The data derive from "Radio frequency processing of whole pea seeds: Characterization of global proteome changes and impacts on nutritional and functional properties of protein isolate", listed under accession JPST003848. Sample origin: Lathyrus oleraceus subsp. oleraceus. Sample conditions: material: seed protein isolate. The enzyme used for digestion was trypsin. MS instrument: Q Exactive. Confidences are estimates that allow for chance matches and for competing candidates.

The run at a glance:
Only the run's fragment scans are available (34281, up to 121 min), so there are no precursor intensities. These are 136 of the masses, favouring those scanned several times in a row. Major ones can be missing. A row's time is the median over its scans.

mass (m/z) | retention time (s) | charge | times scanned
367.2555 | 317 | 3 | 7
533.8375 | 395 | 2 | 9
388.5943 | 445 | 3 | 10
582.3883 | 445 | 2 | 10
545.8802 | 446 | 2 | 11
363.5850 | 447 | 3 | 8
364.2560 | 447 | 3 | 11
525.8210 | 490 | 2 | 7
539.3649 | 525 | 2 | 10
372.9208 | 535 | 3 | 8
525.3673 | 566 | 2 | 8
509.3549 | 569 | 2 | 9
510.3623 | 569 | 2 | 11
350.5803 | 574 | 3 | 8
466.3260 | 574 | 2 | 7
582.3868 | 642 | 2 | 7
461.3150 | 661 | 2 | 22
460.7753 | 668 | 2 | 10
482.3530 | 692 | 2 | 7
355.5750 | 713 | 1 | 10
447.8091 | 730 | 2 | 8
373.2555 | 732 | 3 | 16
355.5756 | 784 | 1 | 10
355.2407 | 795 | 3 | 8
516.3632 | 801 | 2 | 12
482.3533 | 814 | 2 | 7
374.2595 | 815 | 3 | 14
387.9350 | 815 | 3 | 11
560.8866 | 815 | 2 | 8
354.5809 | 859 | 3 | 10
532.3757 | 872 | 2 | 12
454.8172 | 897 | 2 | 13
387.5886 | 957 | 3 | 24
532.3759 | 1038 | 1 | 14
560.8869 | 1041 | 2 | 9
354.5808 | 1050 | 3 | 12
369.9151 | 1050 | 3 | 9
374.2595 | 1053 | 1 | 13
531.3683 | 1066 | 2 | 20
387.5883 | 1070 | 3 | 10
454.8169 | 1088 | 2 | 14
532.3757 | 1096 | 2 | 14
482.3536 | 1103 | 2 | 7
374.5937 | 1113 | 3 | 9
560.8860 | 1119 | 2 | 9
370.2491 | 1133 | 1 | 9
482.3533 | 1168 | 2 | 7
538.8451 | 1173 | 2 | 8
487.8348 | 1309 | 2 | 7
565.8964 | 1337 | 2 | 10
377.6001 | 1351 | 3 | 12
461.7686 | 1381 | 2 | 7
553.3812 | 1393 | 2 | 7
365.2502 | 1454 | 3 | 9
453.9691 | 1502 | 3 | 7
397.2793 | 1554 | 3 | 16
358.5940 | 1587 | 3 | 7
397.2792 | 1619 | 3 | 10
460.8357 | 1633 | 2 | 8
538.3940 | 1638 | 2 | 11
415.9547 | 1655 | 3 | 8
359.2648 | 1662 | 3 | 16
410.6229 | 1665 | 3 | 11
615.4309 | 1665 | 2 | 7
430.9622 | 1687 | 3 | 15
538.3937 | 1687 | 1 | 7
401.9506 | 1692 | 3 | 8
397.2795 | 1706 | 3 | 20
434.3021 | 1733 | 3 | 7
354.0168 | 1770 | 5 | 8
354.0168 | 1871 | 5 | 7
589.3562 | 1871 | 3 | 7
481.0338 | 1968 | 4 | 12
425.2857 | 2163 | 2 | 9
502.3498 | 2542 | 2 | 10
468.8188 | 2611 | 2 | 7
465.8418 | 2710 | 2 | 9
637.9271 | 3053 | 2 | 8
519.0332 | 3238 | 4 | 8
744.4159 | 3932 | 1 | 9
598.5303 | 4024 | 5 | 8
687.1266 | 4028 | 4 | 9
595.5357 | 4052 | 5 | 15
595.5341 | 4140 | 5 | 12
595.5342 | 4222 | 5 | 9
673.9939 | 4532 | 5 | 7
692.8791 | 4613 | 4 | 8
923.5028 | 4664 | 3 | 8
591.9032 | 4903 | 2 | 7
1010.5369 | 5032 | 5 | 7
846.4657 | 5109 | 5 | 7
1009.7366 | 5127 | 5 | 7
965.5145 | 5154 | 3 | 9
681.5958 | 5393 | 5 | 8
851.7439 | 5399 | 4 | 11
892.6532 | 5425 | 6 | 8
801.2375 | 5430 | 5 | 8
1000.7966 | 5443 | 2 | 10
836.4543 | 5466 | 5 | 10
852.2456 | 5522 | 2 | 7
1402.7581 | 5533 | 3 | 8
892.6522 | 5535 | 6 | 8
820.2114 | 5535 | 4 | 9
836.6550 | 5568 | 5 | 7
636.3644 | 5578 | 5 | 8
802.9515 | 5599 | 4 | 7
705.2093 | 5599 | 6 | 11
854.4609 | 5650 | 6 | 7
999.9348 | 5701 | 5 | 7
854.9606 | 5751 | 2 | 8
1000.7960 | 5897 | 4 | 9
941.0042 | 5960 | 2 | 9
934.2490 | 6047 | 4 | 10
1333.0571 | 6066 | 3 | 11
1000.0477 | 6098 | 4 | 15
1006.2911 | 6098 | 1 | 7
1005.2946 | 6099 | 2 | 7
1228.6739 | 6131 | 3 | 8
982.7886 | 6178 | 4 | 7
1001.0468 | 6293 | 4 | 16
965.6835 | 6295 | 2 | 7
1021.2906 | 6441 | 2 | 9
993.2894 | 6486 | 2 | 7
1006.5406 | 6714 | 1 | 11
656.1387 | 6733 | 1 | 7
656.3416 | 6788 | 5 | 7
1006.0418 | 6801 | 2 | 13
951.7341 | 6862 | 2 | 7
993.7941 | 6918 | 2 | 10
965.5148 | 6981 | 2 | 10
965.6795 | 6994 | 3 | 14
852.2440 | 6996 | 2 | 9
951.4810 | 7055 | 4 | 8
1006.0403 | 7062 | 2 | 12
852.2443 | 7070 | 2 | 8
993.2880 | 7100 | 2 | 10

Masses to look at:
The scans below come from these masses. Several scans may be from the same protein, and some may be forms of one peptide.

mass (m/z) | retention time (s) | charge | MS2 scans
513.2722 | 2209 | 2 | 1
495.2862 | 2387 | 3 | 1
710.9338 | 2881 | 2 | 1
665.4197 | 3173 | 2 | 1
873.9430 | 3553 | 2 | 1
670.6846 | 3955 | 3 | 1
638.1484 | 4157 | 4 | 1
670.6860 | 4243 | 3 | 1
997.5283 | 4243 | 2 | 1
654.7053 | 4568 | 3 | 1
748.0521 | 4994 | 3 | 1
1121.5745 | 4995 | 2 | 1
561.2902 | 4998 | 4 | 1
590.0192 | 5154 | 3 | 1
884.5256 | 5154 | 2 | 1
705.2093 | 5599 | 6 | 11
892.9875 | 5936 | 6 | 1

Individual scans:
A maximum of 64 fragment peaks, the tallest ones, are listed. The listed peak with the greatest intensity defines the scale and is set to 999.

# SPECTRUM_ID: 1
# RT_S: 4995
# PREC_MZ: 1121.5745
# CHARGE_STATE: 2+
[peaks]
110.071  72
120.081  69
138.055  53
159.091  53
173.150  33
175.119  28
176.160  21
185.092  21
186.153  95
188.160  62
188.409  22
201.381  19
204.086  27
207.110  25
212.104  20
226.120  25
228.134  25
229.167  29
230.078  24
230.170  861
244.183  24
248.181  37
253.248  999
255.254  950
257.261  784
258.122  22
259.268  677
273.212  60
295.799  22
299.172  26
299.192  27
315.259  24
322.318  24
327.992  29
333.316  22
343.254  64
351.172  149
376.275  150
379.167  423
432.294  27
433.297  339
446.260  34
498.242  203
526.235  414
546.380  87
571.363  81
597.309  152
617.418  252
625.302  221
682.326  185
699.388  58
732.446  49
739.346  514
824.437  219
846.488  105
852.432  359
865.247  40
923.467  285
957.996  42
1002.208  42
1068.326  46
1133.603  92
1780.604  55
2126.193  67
Fragment ions:
mz,ion
120.081,immonium F
159.091,immonium W
228.134,internal GGL
230.078,internal DN
230.170,whole tag
258.122,internal AW
299.172,internal GGLA
351.172,a1
376.275,y1
379.167,b1
433.297,y2
498.242,a2
526.235,b2
546.380,y3
597.309,a3
617.418,y4
625.302,b3
682.326,b4
732.446,y5
739.346,b5
824.437,a6
846.488,y6
852.432,b6
923.467,b7
1133.603,y9
Sequence: [+229.1629]-C[+45.9877]FVGGLAWATDNDALGK[+229.1629] (90%)

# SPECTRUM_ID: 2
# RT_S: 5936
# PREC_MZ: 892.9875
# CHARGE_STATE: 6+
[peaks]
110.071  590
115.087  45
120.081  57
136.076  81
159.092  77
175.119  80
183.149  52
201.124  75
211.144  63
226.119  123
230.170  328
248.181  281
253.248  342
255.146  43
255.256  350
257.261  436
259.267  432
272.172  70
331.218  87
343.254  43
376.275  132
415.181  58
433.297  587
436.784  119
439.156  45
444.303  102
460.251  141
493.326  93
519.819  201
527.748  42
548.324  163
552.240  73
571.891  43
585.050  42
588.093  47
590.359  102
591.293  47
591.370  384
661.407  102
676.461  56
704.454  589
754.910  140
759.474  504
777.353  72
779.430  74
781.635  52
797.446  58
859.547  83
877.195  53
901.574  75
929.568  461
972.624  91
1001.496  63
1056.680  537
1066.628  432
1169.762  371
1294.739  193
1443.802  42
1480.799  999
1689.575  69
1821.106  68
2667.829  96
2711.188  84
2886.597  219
Fragment ions: -
Sequence: no reliable match

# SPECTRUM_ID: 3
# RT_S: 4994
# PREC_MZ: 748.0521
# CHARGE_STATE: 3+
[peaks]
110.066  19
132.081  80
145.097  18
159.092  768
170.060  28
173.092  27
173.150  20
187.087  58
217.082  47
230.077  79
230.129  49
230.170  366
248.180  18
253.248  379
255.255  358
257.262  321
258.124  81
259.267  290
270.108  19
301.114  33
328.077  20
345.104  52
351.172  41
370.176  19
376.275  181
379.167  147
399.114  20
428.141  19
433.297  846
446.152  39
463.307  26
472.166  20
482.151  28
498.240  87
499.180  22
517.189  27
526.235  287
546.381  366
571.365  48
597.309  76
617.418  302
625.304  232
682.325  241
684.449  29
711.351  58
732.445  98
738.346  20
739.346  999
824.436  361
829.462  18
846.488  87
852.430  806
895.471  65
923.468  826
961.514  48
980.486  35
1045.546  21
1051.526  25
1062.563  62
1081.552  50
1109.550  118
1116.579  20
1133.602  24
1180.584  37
Same neutral mass as scan 1, in a different charge state and at about the same time. The peaks in common include scan 1's b7, y1, y2, y3, y4, y5, y6 and y9.
Fragment ions:
mz,ion
145.097,internal AT-CO
159.092,immonium W
173.092,internal AT
217.082,internal TD
230.077,internal DN
230.129,internal AW-CO
230.170,whole tag
258.124,internal AW
301.114,internal NDA
345.104,internal DND
351.172,a1
376.275,y1
379.167,b1
433.297,y2
446.152,internal TDND
498.240,a2
526.235,b2
546.381,y3
597.309,a3
617.418,y4
625.304,b3
682.325,b4
711.351,a5
732.445,y5
739.346,b5
824.436,a6
829.462,y6-NH3
846.488,y6
852.430,b6
895.471,a7
923.468,b7
961.514,y7
1062.563,y8
1081.552,a8
1109.550,b8
1116.579,y9-NH3
1133.602,y9
1180.584,b9
Sequence: [+229.1629]-C[+45.9877]FVGGLAWATDNDALGK[+229.1629] (90%)

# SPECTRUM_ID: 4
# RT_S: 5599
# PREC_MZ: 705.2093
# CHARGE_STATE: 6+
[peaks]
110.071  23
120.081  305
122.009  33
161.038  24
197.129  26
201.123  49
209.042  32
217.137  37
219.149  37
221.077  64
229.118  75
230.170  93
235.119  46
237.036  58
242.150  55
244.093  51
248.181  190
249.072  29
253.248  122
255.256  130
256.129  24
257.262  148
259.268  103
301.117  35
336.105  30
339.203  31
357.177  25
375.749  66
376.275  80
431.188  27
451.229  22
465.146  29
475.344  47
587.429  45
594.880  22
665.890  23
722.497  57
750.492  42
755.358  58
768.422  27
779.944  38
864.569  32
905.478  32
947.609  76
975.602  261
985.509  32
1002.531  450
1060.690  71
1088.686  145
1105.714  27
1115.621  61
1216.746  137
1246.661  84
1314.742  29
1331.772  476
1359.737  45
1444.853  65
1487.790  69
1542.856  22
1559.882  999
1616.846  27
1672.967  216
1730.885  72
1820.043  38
Fragment ions: -
Sequence: not identified

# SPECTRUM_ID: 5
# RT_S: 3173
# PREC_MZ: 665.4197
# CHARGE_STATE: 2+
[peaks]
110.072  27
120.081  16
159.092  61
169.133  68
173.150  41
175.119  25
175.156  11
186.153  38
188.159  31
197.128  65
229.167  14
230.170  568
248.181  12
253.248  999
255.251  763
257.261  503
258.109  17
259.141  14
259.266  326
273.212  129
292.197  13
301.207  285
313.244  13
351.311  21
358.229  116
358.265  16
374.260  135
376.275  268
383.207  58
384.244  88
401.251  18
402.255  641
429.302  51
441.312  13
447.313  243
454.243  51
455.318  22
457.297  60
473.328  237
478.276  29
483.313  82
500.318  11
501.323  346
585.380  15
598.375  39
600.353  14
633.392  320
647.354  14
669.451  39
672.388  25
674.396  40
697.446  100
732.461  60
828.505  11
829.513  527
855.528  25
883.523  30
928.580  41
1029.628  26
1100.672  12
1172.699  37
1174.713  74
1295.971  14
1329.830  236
Fragment ions:
mz,ion
159.092,immonium W
169.133,internal VP-CO
197.128,internal VP
230.170,whole tag
273.212,a1
301.207,b1
358.265,y1-H2O
374.260,a2
376.275,y1
383.207,internal PVW
384.244,b2-H2O
402.255,b2
429.302,y2-H2O
447.313,y2
454.243,internal PVWA
473.328,a3
483.313,b3-H2O
501.323,b3
598.375,b4
633.392,y3
669.451,a5
697.446,b5
732.461,y4
829.513,y5
855.528,a6
883.523,b6
928.580,y6
1029.628,y7
1329.830,precursor
Sequence: [TMT6plex]-ATVPVWAK[TMT6plex] (99%)

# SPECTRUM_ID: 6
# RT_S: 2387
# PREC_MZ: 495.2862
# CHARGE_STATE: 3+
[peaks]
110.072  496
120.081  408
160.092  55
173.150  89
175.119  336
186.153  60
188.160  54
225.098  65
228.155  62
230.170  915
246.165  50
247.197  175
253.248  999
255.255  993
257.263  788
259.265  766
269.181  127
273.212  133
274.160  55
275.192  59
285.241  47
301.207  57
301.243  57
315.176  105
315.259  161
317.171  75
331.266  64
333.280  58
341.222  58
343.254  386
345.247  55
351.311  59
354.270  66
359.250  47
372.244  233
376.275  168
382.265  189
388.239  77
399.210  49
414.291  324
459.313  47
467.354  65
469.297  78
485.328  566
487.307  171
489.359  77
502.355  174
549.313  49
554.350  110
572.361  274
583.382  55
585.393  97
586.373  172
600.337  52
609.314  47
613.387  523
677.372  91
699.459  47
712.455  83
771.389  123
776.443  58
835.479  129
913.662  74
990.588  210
Fragment ions:
mz,ion
110.072,immonium H
120.081,immonium F
175.119,y1
230.170,whole tag
315.259,a1
343.254,b1
399.210,y3
414.291,b2
485.328,b3
585.393,a4
613.387,b4
712.455,b5
771.389,y6
Sequence: [TMT6plex]-LAAQVFQPSHR selected as M+1 (99%)

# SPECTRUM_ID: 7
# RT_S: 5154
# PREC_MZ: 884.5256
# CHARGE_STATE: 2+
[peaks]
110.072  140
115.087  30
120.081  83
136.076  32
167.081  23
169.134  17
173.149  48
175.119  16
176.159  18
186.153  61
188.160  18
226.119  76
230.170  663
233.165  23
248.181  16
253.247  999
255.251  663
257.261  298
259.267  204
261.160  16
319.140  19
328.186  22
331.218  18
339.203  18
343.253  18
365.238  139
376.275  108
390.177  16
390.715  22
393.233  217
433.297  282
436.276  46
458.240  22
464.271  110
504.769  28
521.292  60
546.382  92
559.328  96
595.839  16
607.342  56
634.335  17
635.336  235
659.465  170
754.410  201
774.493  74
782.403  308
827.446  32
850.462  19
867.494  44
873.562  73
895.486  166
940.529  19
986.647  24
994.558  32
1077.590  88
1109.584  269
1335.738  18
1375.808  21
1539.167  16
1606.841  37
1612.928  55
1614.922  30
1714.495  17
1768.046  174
Fragment ions:
mz,ion
120.081,immonium F
136.076,immonium Y
230.170,whole tag
319.140,internal GNF
328.186,internal IVD
365.238,a1
376.275,y1
390.177,internal AGNF
393.233,b1
433.297,y2
436.276,a2
464.271,b2
521.292,b3
546.382,y3
607.342,a4
635.336,b4
659.465,y4
754.410,a5
774.493,y5
782.403,b5
867.494,a6
873.562,y6
895.486,b6
986.647,y7
994.558,b7
1109.584,b8
1375.808,y11
1768.046,precursor
Sequence: [TMT6plex]-YAGNFIVDLLGK[TMT6plex] (99%)

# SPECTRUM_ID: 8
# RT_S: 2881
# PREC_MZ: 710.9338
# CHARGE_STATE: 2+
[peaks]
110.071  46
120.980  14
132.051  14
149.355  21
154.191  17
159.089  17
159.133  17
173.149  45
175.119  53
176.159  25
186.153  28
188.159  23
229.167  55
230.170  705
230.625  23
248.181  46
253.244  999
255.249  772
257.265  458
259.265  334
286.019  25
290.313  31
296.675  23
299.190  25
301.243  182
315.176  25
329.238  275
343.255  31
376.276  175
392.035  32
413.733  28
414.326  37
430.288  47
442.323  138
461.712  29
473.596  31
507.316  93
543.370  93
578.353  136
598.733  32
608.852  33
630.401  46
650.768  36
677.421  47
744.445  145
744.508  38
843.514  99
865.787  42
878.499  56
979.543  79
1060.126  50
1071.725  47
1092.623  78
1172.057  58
Fragment ions:
mz,ion
230.170,whole tag
301.243,a1
329.238,b1
376.276,y1
414.326,a2
442.323,b2
507.316,y2
543.370,b3
578.353,y3
630.401,b4
677.421,y4
744.445,b5
843.514,b6
878.499,y6
979.543,y7
1092.623,y8
Sequence: [TMT6plex]-VITSNVAMK[TMT6plex] (99%)

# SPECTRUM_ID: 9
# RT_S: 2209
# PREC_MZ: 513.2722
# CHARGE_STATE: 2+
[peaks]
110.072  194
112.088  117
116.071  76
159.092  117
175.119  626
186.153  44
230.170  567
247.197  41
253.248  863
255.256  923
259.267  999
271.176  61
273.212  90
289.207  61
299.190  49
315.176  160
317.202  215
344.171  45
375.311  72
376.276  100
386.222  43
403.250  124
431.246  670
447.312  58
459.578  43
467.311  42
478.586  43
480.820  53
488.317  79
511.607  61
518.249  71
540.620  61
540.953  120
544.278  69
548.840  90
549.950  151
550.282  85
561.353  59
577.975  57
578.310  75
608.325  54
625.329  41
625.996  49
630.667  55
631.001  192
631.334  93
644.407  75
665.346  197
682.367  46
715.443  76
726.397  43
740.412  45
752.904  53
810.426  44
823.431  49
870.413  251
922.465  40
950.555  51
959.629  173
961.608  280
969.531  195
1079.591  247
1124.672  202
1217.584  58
Fragment ions:
mz,ion
112.088,immonium R-NH3
159.092,immonium W
175.119,y1
230.170,whole tag
289.207,a1
317.202,b1
344.171,y2-NH3
608.325,b4
665.346,b5
Sequence: [TMT6plex]-SFSGGWR (90%)

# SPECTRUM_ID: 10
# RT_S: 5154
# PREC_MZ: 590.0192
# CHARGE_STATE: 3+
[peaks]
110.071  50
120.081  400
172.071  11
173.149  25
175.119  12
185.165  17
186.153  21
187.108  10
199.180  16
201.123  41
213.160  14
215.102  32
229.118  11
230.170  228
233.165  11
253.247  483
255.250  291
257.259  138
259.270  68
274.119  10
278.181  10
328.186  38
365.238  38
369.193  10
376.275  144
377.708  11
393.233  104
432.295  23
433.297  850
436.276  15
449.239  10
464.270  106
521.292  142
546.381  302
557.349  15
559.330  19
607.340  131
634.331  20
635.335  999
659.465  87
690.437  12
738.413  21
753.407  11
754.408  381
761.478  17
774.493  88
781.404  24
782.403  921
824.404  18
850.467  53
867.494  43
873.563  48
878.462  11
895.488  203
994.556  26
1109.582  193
Same neutral mass as scan 7, in a different charge state and at about the same time. The peaks in common include that scan's b7, b8, y1, y2, y3, y4, y5 and y6.
Fragment ions:
mz,ion
120.081,immonium F
172.071,internal GN
185.165,internal IV-CO
187.108,internal VD-CO
201.123,internal DL-CO
213.160,internal IV
215.102,internal VD
229.118,internal DL
230.170,whole tag
328.186,internal IVD
365.238,a1
376.275,y1
393.233,b1
433.297,y2
436.276,a2
464.270,b2
521.292,b3
546.381,y3
607.340,a4
635.335,b4
659.465,y4
754.408,a5
774.493,y5
782.403,b5
867.494,a6
873.563,y6
878.462,b6-NH3
895.488,b6
994.556,b7
1109.582,b8
Sequence: [TMT6plex]-YAGNFIVDLLGK[TMT6plex] (99%)

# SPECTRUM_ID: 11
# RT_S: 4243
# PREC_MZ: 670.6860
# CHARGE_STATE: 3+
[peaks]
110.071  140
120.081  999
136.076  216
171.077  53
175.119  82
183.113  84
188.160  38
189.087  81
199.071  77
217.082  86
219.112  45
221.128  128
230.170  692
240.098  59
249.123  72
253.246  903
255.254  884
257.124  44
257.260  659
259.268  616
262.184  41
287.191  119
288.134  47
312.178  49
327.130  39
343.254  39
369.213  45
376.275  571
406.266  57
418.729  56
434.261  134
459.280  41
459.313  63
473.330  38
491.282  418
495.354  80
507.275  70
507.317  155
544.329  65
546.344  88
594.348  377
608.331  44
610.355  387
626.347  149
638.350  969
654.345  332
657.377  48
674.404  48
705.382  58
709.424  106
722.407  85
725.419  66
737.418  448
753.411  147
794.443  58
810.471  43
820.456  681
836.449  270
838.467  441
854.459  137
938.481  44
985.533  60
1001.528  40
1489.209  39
Fragment ions:
mz,ion
120.081,immonium F
230.170,whole tag
287.191,b1
376.275,y1
406.266,a2
434.261,b2
459.313,y2-CH4SO
491.282,b3
546.344,y3-CH4SO
610.355,a4
638.350,b4
674.404,y4-CH4SO
709.424,a5
737.418,b5
810.471,a6
820.456,b6-H2O
838.467,b6
985.533,b7
Sequence: [TMT6plex]-GFGFVTFASEQSM[Oxidation]K[TMT6plex] (98%)

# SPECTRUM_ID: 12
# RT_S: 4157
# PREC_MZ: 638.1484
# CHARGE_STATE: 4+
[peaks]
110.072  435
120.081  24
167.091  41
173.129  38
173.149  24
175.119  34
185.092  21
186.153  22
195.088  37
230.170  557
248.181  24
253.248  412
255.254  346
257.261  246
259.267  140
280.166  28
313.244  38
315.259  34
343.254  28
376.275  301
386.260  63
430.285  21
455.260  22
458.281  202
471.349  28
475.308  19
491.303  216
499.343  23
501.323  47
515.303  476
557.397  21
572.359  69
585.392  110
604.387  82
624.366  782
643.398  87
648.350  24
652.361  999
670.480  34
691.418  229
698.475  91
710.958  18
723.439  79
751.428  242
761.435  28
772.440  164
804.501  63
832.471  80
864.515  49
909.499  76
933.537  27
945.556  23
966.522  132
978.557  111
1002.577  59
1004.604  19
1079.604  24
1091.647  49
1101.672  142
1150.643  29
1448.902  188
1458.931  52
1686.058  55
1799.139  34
Fragment ions:
mz,ion
110.072,immonium H
167.091,internal GH-CO
185.092,internal PS
195.088,internal GH
230.170,whole tag
315.259,a1
343.254,b1
376.275,y1
430.285,a2
458.281,b2
471.349,internal LK[TMT6plex]
491.303,y2
515.303,b3
585.392,internal NLK[TMT6plex]
604.387,y3
624.366,a4
652.361,b4
691.418,y4
698.475,internal LNLK[TMT6plex]
723.439,a5
751.428,b5
804.501,y5
864.515,b6
978.557,b7
1091.647,b8
1101.672,y8
1448.902,b9
1458.931,y9
1686.058,y11
1799.139,y12
Sequence: [TMT6plex]-IDGHVLNLK[TMT6plex]PSLLSIDK[TMT6plex] (99%)

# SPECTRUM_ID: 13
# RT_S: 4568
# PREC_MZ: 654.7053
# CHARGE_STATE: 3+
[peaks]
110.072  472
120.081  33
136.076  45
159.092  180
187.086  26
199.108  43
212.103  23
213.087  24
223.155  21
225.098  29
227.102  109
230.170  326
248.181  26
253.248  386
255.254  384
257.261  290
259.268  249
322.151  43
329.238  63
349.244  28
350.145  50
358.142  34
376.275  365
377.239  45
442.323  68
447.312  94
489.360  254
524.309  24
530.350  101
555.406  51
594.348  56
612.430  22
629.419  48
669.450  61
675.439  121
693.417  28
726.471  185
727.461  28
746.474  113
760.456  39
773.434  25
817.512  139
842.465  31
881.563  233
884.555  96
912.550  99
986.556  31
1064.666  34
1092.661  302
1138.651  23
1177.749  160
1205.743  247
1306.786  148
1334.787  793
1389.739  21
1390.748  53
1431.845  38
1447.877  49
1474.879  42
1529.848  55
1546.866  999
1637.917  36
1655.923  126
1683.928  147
Fragment ions:
mz,ion
159.092,immonium W
230.170,whole tag
329.238,b1
376.275,y1
442.323,b2
447.312,y2
530.350,y3-CH4SO
555.406,b3
594.348,y3
612.430,b4
629.419,y4-CH4SO
669.450,b5
693.417,y4
726.471,b6
760.456,y5-CH4SO
884.555,a7
912.550,b7
986.556,y7-CH4SO
1138.651,b9
Sequence: [TMT6plex]-VLLGGGWPEMVM[Oxidation]AK[TMT6plex] (99%)
Likely interfering peptide: [TMT6plex]-FFK[TMT6plex]PNLEPDHLAAWLK[TMT6plex], charge 4, m/z 654.14; its peaks: y2 489.360, b2 524.309, y3 675.439, y4 746.474, y5 817.512, b3 881.563, b5 1092.661, b6 1205.743, b7 1334.787, b8 1431.845, b9 1546.866, b10 1683.928

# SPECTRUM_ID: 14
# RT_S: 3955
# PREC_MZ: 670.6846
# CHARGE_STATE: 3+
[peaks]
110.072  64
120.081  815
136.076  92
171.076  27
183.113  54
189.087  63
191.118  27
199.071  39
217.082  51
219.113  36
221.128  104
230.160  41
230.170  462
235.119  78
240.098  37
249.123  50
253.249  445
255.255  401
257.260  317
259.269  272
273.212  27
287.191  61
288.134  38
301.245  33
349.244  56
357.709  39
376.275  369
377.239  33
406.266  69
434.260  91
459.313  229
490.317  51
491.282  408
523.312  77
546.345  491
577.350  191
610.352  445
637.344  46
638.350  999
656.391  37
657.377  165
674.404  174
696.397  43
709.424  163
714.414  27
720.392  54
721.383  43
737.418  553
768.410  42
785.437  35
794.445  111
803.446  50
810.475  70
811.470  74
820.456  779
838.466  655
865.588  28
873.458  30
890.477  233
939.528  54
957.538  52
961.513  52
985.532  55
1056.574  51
The same precursor as scan 11, but 5 min earlier. Shared peaks include scan 11's b1, b2, b3, b4, b5, b6, b7 and y1.
Fragment ions:
mz,ion
120.081,immonium F
189.087,internal SE-CO
191.118,internal FA-CO
199.071,internal SE-H2O
217.082,internal SE
219.113,internal FA
221.128,internal TF-CO
230.170,whole tag
249.123,internal TF
287.191,b1
376.275,y1
406.266,a2
434.260,b2
459.313,y2-CH4SO
491.282,b3
523.312,y2
546.345,y3-CH4SO
610.352,a4
638.350,b4
674.404,y4-CH4SO
709.424,a5
720.392,y4-H2O
737.418,b5
803.446,y5-CH4SO
810.475,a6
820.456,b6-H2O
838.466,b6
890.477,y6-CH4SO
957.538,a7
961.513,y7-CH4SO
985.532,b7
1056.574,b8
Sequence: [TMT6plex]-GFGFVTFASEQSM[Oxidation]K[TMT6plex] (99%)

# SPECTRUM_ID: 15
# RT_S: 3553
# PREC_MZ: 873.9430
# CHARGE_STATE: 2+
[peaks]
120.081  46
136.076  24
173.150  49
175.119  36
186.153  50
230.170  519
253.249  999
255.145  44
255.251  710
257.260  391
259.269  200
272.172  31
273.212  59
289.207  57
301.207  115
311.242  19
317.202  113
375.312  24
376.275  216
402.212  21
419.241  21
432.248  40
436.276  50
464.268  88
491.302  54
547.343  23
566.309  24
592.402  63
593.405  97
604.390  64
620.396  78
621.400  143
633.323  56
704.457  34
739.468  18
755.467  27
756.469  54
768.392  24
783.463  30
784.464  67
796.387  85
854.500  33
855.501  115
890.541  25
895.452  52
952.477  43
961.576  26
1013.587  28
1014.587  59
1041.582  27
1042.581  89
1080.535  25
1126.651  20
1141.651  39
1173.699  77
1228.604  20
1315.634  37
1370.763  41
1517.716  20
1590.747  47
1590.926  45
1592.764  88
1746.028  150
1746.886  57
Fragment ions:
mz,ion
120.081,immonium F
136.076,immonium Y
175.119,y1
230.170,whole tag
255.145,y2-NH3
272.172,y2
273.212,a1
301.207,b1
402.212,y3-NH3
419.241,y3
432.248,b2
566.309,y4
633.323,b5
768.392,a6
796.387,b6
895.452,b7
952.477,b8
1080.535,b9
1228.604,y11
1315.634,y12
1746.886,precursor
Sequence: [TMT6plex]-AMSGGYVGQTFFPR (90%)

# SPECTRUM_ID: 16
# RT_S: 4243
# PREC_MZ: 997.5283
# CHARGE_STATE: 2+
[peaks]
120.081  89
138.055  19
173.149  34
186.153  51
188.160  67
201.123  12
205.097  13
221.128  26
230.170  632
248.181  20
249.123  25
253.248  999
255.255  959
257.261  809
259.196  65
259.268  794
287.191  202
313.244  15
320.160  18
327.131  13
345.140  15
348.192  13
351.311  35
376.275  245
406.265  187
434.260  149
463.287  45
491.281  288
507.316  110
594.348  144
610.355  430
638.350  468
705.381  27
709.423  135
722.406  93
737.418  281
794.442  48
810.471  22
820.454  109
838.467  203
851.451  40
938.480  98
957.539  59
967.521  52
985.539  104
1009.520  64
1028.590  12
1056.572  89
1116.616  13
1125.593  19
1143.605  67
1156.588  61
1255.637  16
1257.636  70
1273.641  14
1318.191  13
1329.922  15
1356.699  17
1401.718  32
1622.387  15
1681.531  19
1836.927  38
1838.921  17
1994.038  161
Compared with scan 14, the neutral mass is about 15.99 Da lighter. The peaks in common include that scan's b2, b3, b4, b5, b6, b7, b8 and y1. Moved by the same mass: scan 14's y2 to 507.316.
Fragment ions:
mz,ion
120.081,immonium F
230.170,whole tag
259.196,a1
287.191,b1
320.160,internal TFA
327.131,internal SEQ-H2O
345.140,internal SEQ
348.192,internal FVT
376.275,y1
406.265,a2
434.260,b2
463.287,a3
491.281,b3
507.316,y2
594.348,y3
610.355,a4
638.350,b4
705.381,y4-NH3
709.423,a5
722.406,y4
737.418,b5
810.471,a6
820.454,b6-H2O
838.467,b6
851.451,y5
938.480,y6
957.539,a7
967.521,b7-H2O
985.539,b7
1009.520,y7
1056.572,b8
1125.593,b9-H2O
1143.605,b9
1156.588,y8
1257.636,y9
1356.699,y10
1994.038,precursor
Sequence: [TMT6plex]-GFGFVTFASEQSMK[TMT6plex] (99%)

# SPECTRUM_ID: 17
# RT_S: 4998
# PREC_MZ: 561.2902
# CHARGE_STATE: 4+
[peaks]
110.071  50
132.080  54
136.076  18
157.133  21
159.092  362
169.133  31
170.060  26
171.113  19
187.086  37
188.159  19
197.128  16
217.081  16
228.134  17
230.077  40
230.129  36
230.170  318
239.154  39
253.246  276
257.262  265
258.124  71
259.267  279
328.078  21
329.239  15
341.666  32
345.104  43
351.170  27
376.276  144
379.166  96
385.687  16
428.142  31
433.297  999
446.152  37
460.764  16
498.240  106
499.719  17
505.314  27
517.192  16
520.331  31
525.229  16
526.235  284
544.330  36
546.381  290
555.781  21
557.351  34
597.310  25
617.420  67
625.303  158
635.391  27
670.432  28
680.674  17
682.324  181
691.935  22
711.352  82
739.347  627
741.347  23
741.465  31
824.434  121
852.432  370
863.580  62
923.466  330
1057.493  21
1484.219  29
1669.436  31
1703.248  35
Same neutral mass as scan 1, in a different charge state and at about the same time. Recurring here: that scan's b4, b5, b6, b7, y1, y2, y3 and y4.
Fragment ions:
mz,ion
159.092,immonium W
171.113,internal GL
217.081,internal TD
228.134,internal GGL
230.077,internal DN
230.129,internal AW-CO
230.170,whole tag
258.124,internal AW
345.104,internal DND
351.170,a1
376.276,y1
379.166,b1
433.297,y2
446.152,internal TDND
498.240,a2
526.235,b2
546.381,y3
597.310,a3
617.420,y4
625.303,b3
682.324,b4
711.352,a5
739.347,b5
824.434,a6
852.432,b6
923.466,b7
Sequence: [+229.1629]-C[+45.9877]FVGGLAWATDNDALGK[+229.1629] (90%)

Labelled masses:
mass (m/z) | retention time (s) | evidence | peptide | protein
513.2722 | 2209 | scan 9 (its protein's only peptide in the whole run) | [TMT6plex]-SFSGGWR | ABC transporter F member 4 (A0A9D4Y700) (rests on one peptide)
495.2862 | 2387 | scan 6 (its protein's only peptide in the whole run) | [TMT6plex]-LAAQVFQPSHR selected as M+1 | PP2A regulatory subunit TAP46 (A0A9D5AET3) (rests on one peptide)
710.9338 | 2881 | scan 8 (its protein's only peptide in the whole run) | [TMT6plex]-VITSNVAMK[TMT6plex] | aminodeoxychorismate lyase (A0A9D4X442) (rests on one peptide)
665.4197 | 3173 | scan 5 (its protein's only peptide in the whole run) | [TMT6plex]-ATVPVWAK[TMT6plex] | dihydropyrimidine dehydrogenase (NADP(+)) (A0A9D4YPW3) (rests on one peptide)
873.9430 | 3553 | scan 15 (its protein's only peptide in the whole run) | [TMT6plex]-AMSGGYVGQTFFPR | CAAX prenyl protease (A0A9D4YM61) (rests on one peptide)
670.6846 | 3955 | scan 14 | [TMT6plex]-GFGFVTFASEQSM[Oxidation]K[TMT6plex] | RRM domain-containing protein (A0A9D5AC37)
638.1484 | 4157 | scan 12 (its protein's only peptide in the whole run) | [TMT6plex]-IDGHVLNLK[TMT6plex]PSLLSIDK[TMT6plex] | Peptidase A1 domain-containing protein (A0A9D5BPB2) (rests on one peptide)
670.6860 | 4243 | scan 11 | [TMT6plex]-GFGFVTFASEQSM[Oxidation]K[TMT6plex] | RRM domain-containing protein (A0A9D5AC37)
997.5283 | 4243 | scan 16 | [TMT6plex]-GFGFVTFASEQSMK[TMT6plex] | RRM domain-containing protein (A0A9D5AC37)
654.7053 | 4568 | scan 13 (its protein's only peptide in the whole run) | [TMT6plex]-VLLGGGWPEMVM[Oxidation]AK[TMT6plex] | CCT-beta (A0A9D4XY30) (rests on one peptide)
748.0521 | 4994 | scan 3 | [+229.1629]-C[+45.9877]FVGGLAWATDNDALGK[+229.1629] | RRM domain-containing protein (A0A9D5AC37)
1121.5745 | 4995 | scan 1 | [+229.1629]-C[+45.9877]FVGGLAWATDNDALGK[+229.1629] | RRM domain-containing protein (A0A9D5AC37)
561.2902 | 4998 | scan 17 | [+229.1629]-C[+45.9877]FVGGLAWATDNDALGK[+229.1629] | RRM domain-containing protein (A0A9D5AC37)
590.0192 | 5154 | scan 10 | [TMT6plex]-YAGNFIVDLLGK[TMT6plex] | Protein transport protein Sec61 subunit alpha (A0A9D4XHE8)
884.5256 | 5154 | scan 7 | [TMT6plex]-YAGNFIVDLLGK[TMT6plex] | Protein transport protein Sec61 subunit alpha (A0A9D4XHE8)
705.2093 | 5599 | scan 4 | unknown | -
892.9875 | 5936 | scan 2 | unknown | -

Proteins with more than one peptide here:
- Scans 1, 3, 11, 14, 16 and 17: 2 peptides of RRM domain-containing protein (KIW84_050180, A0A9D5AC37). These scans cover residues 7-23 and 47-60 of its 186 residues.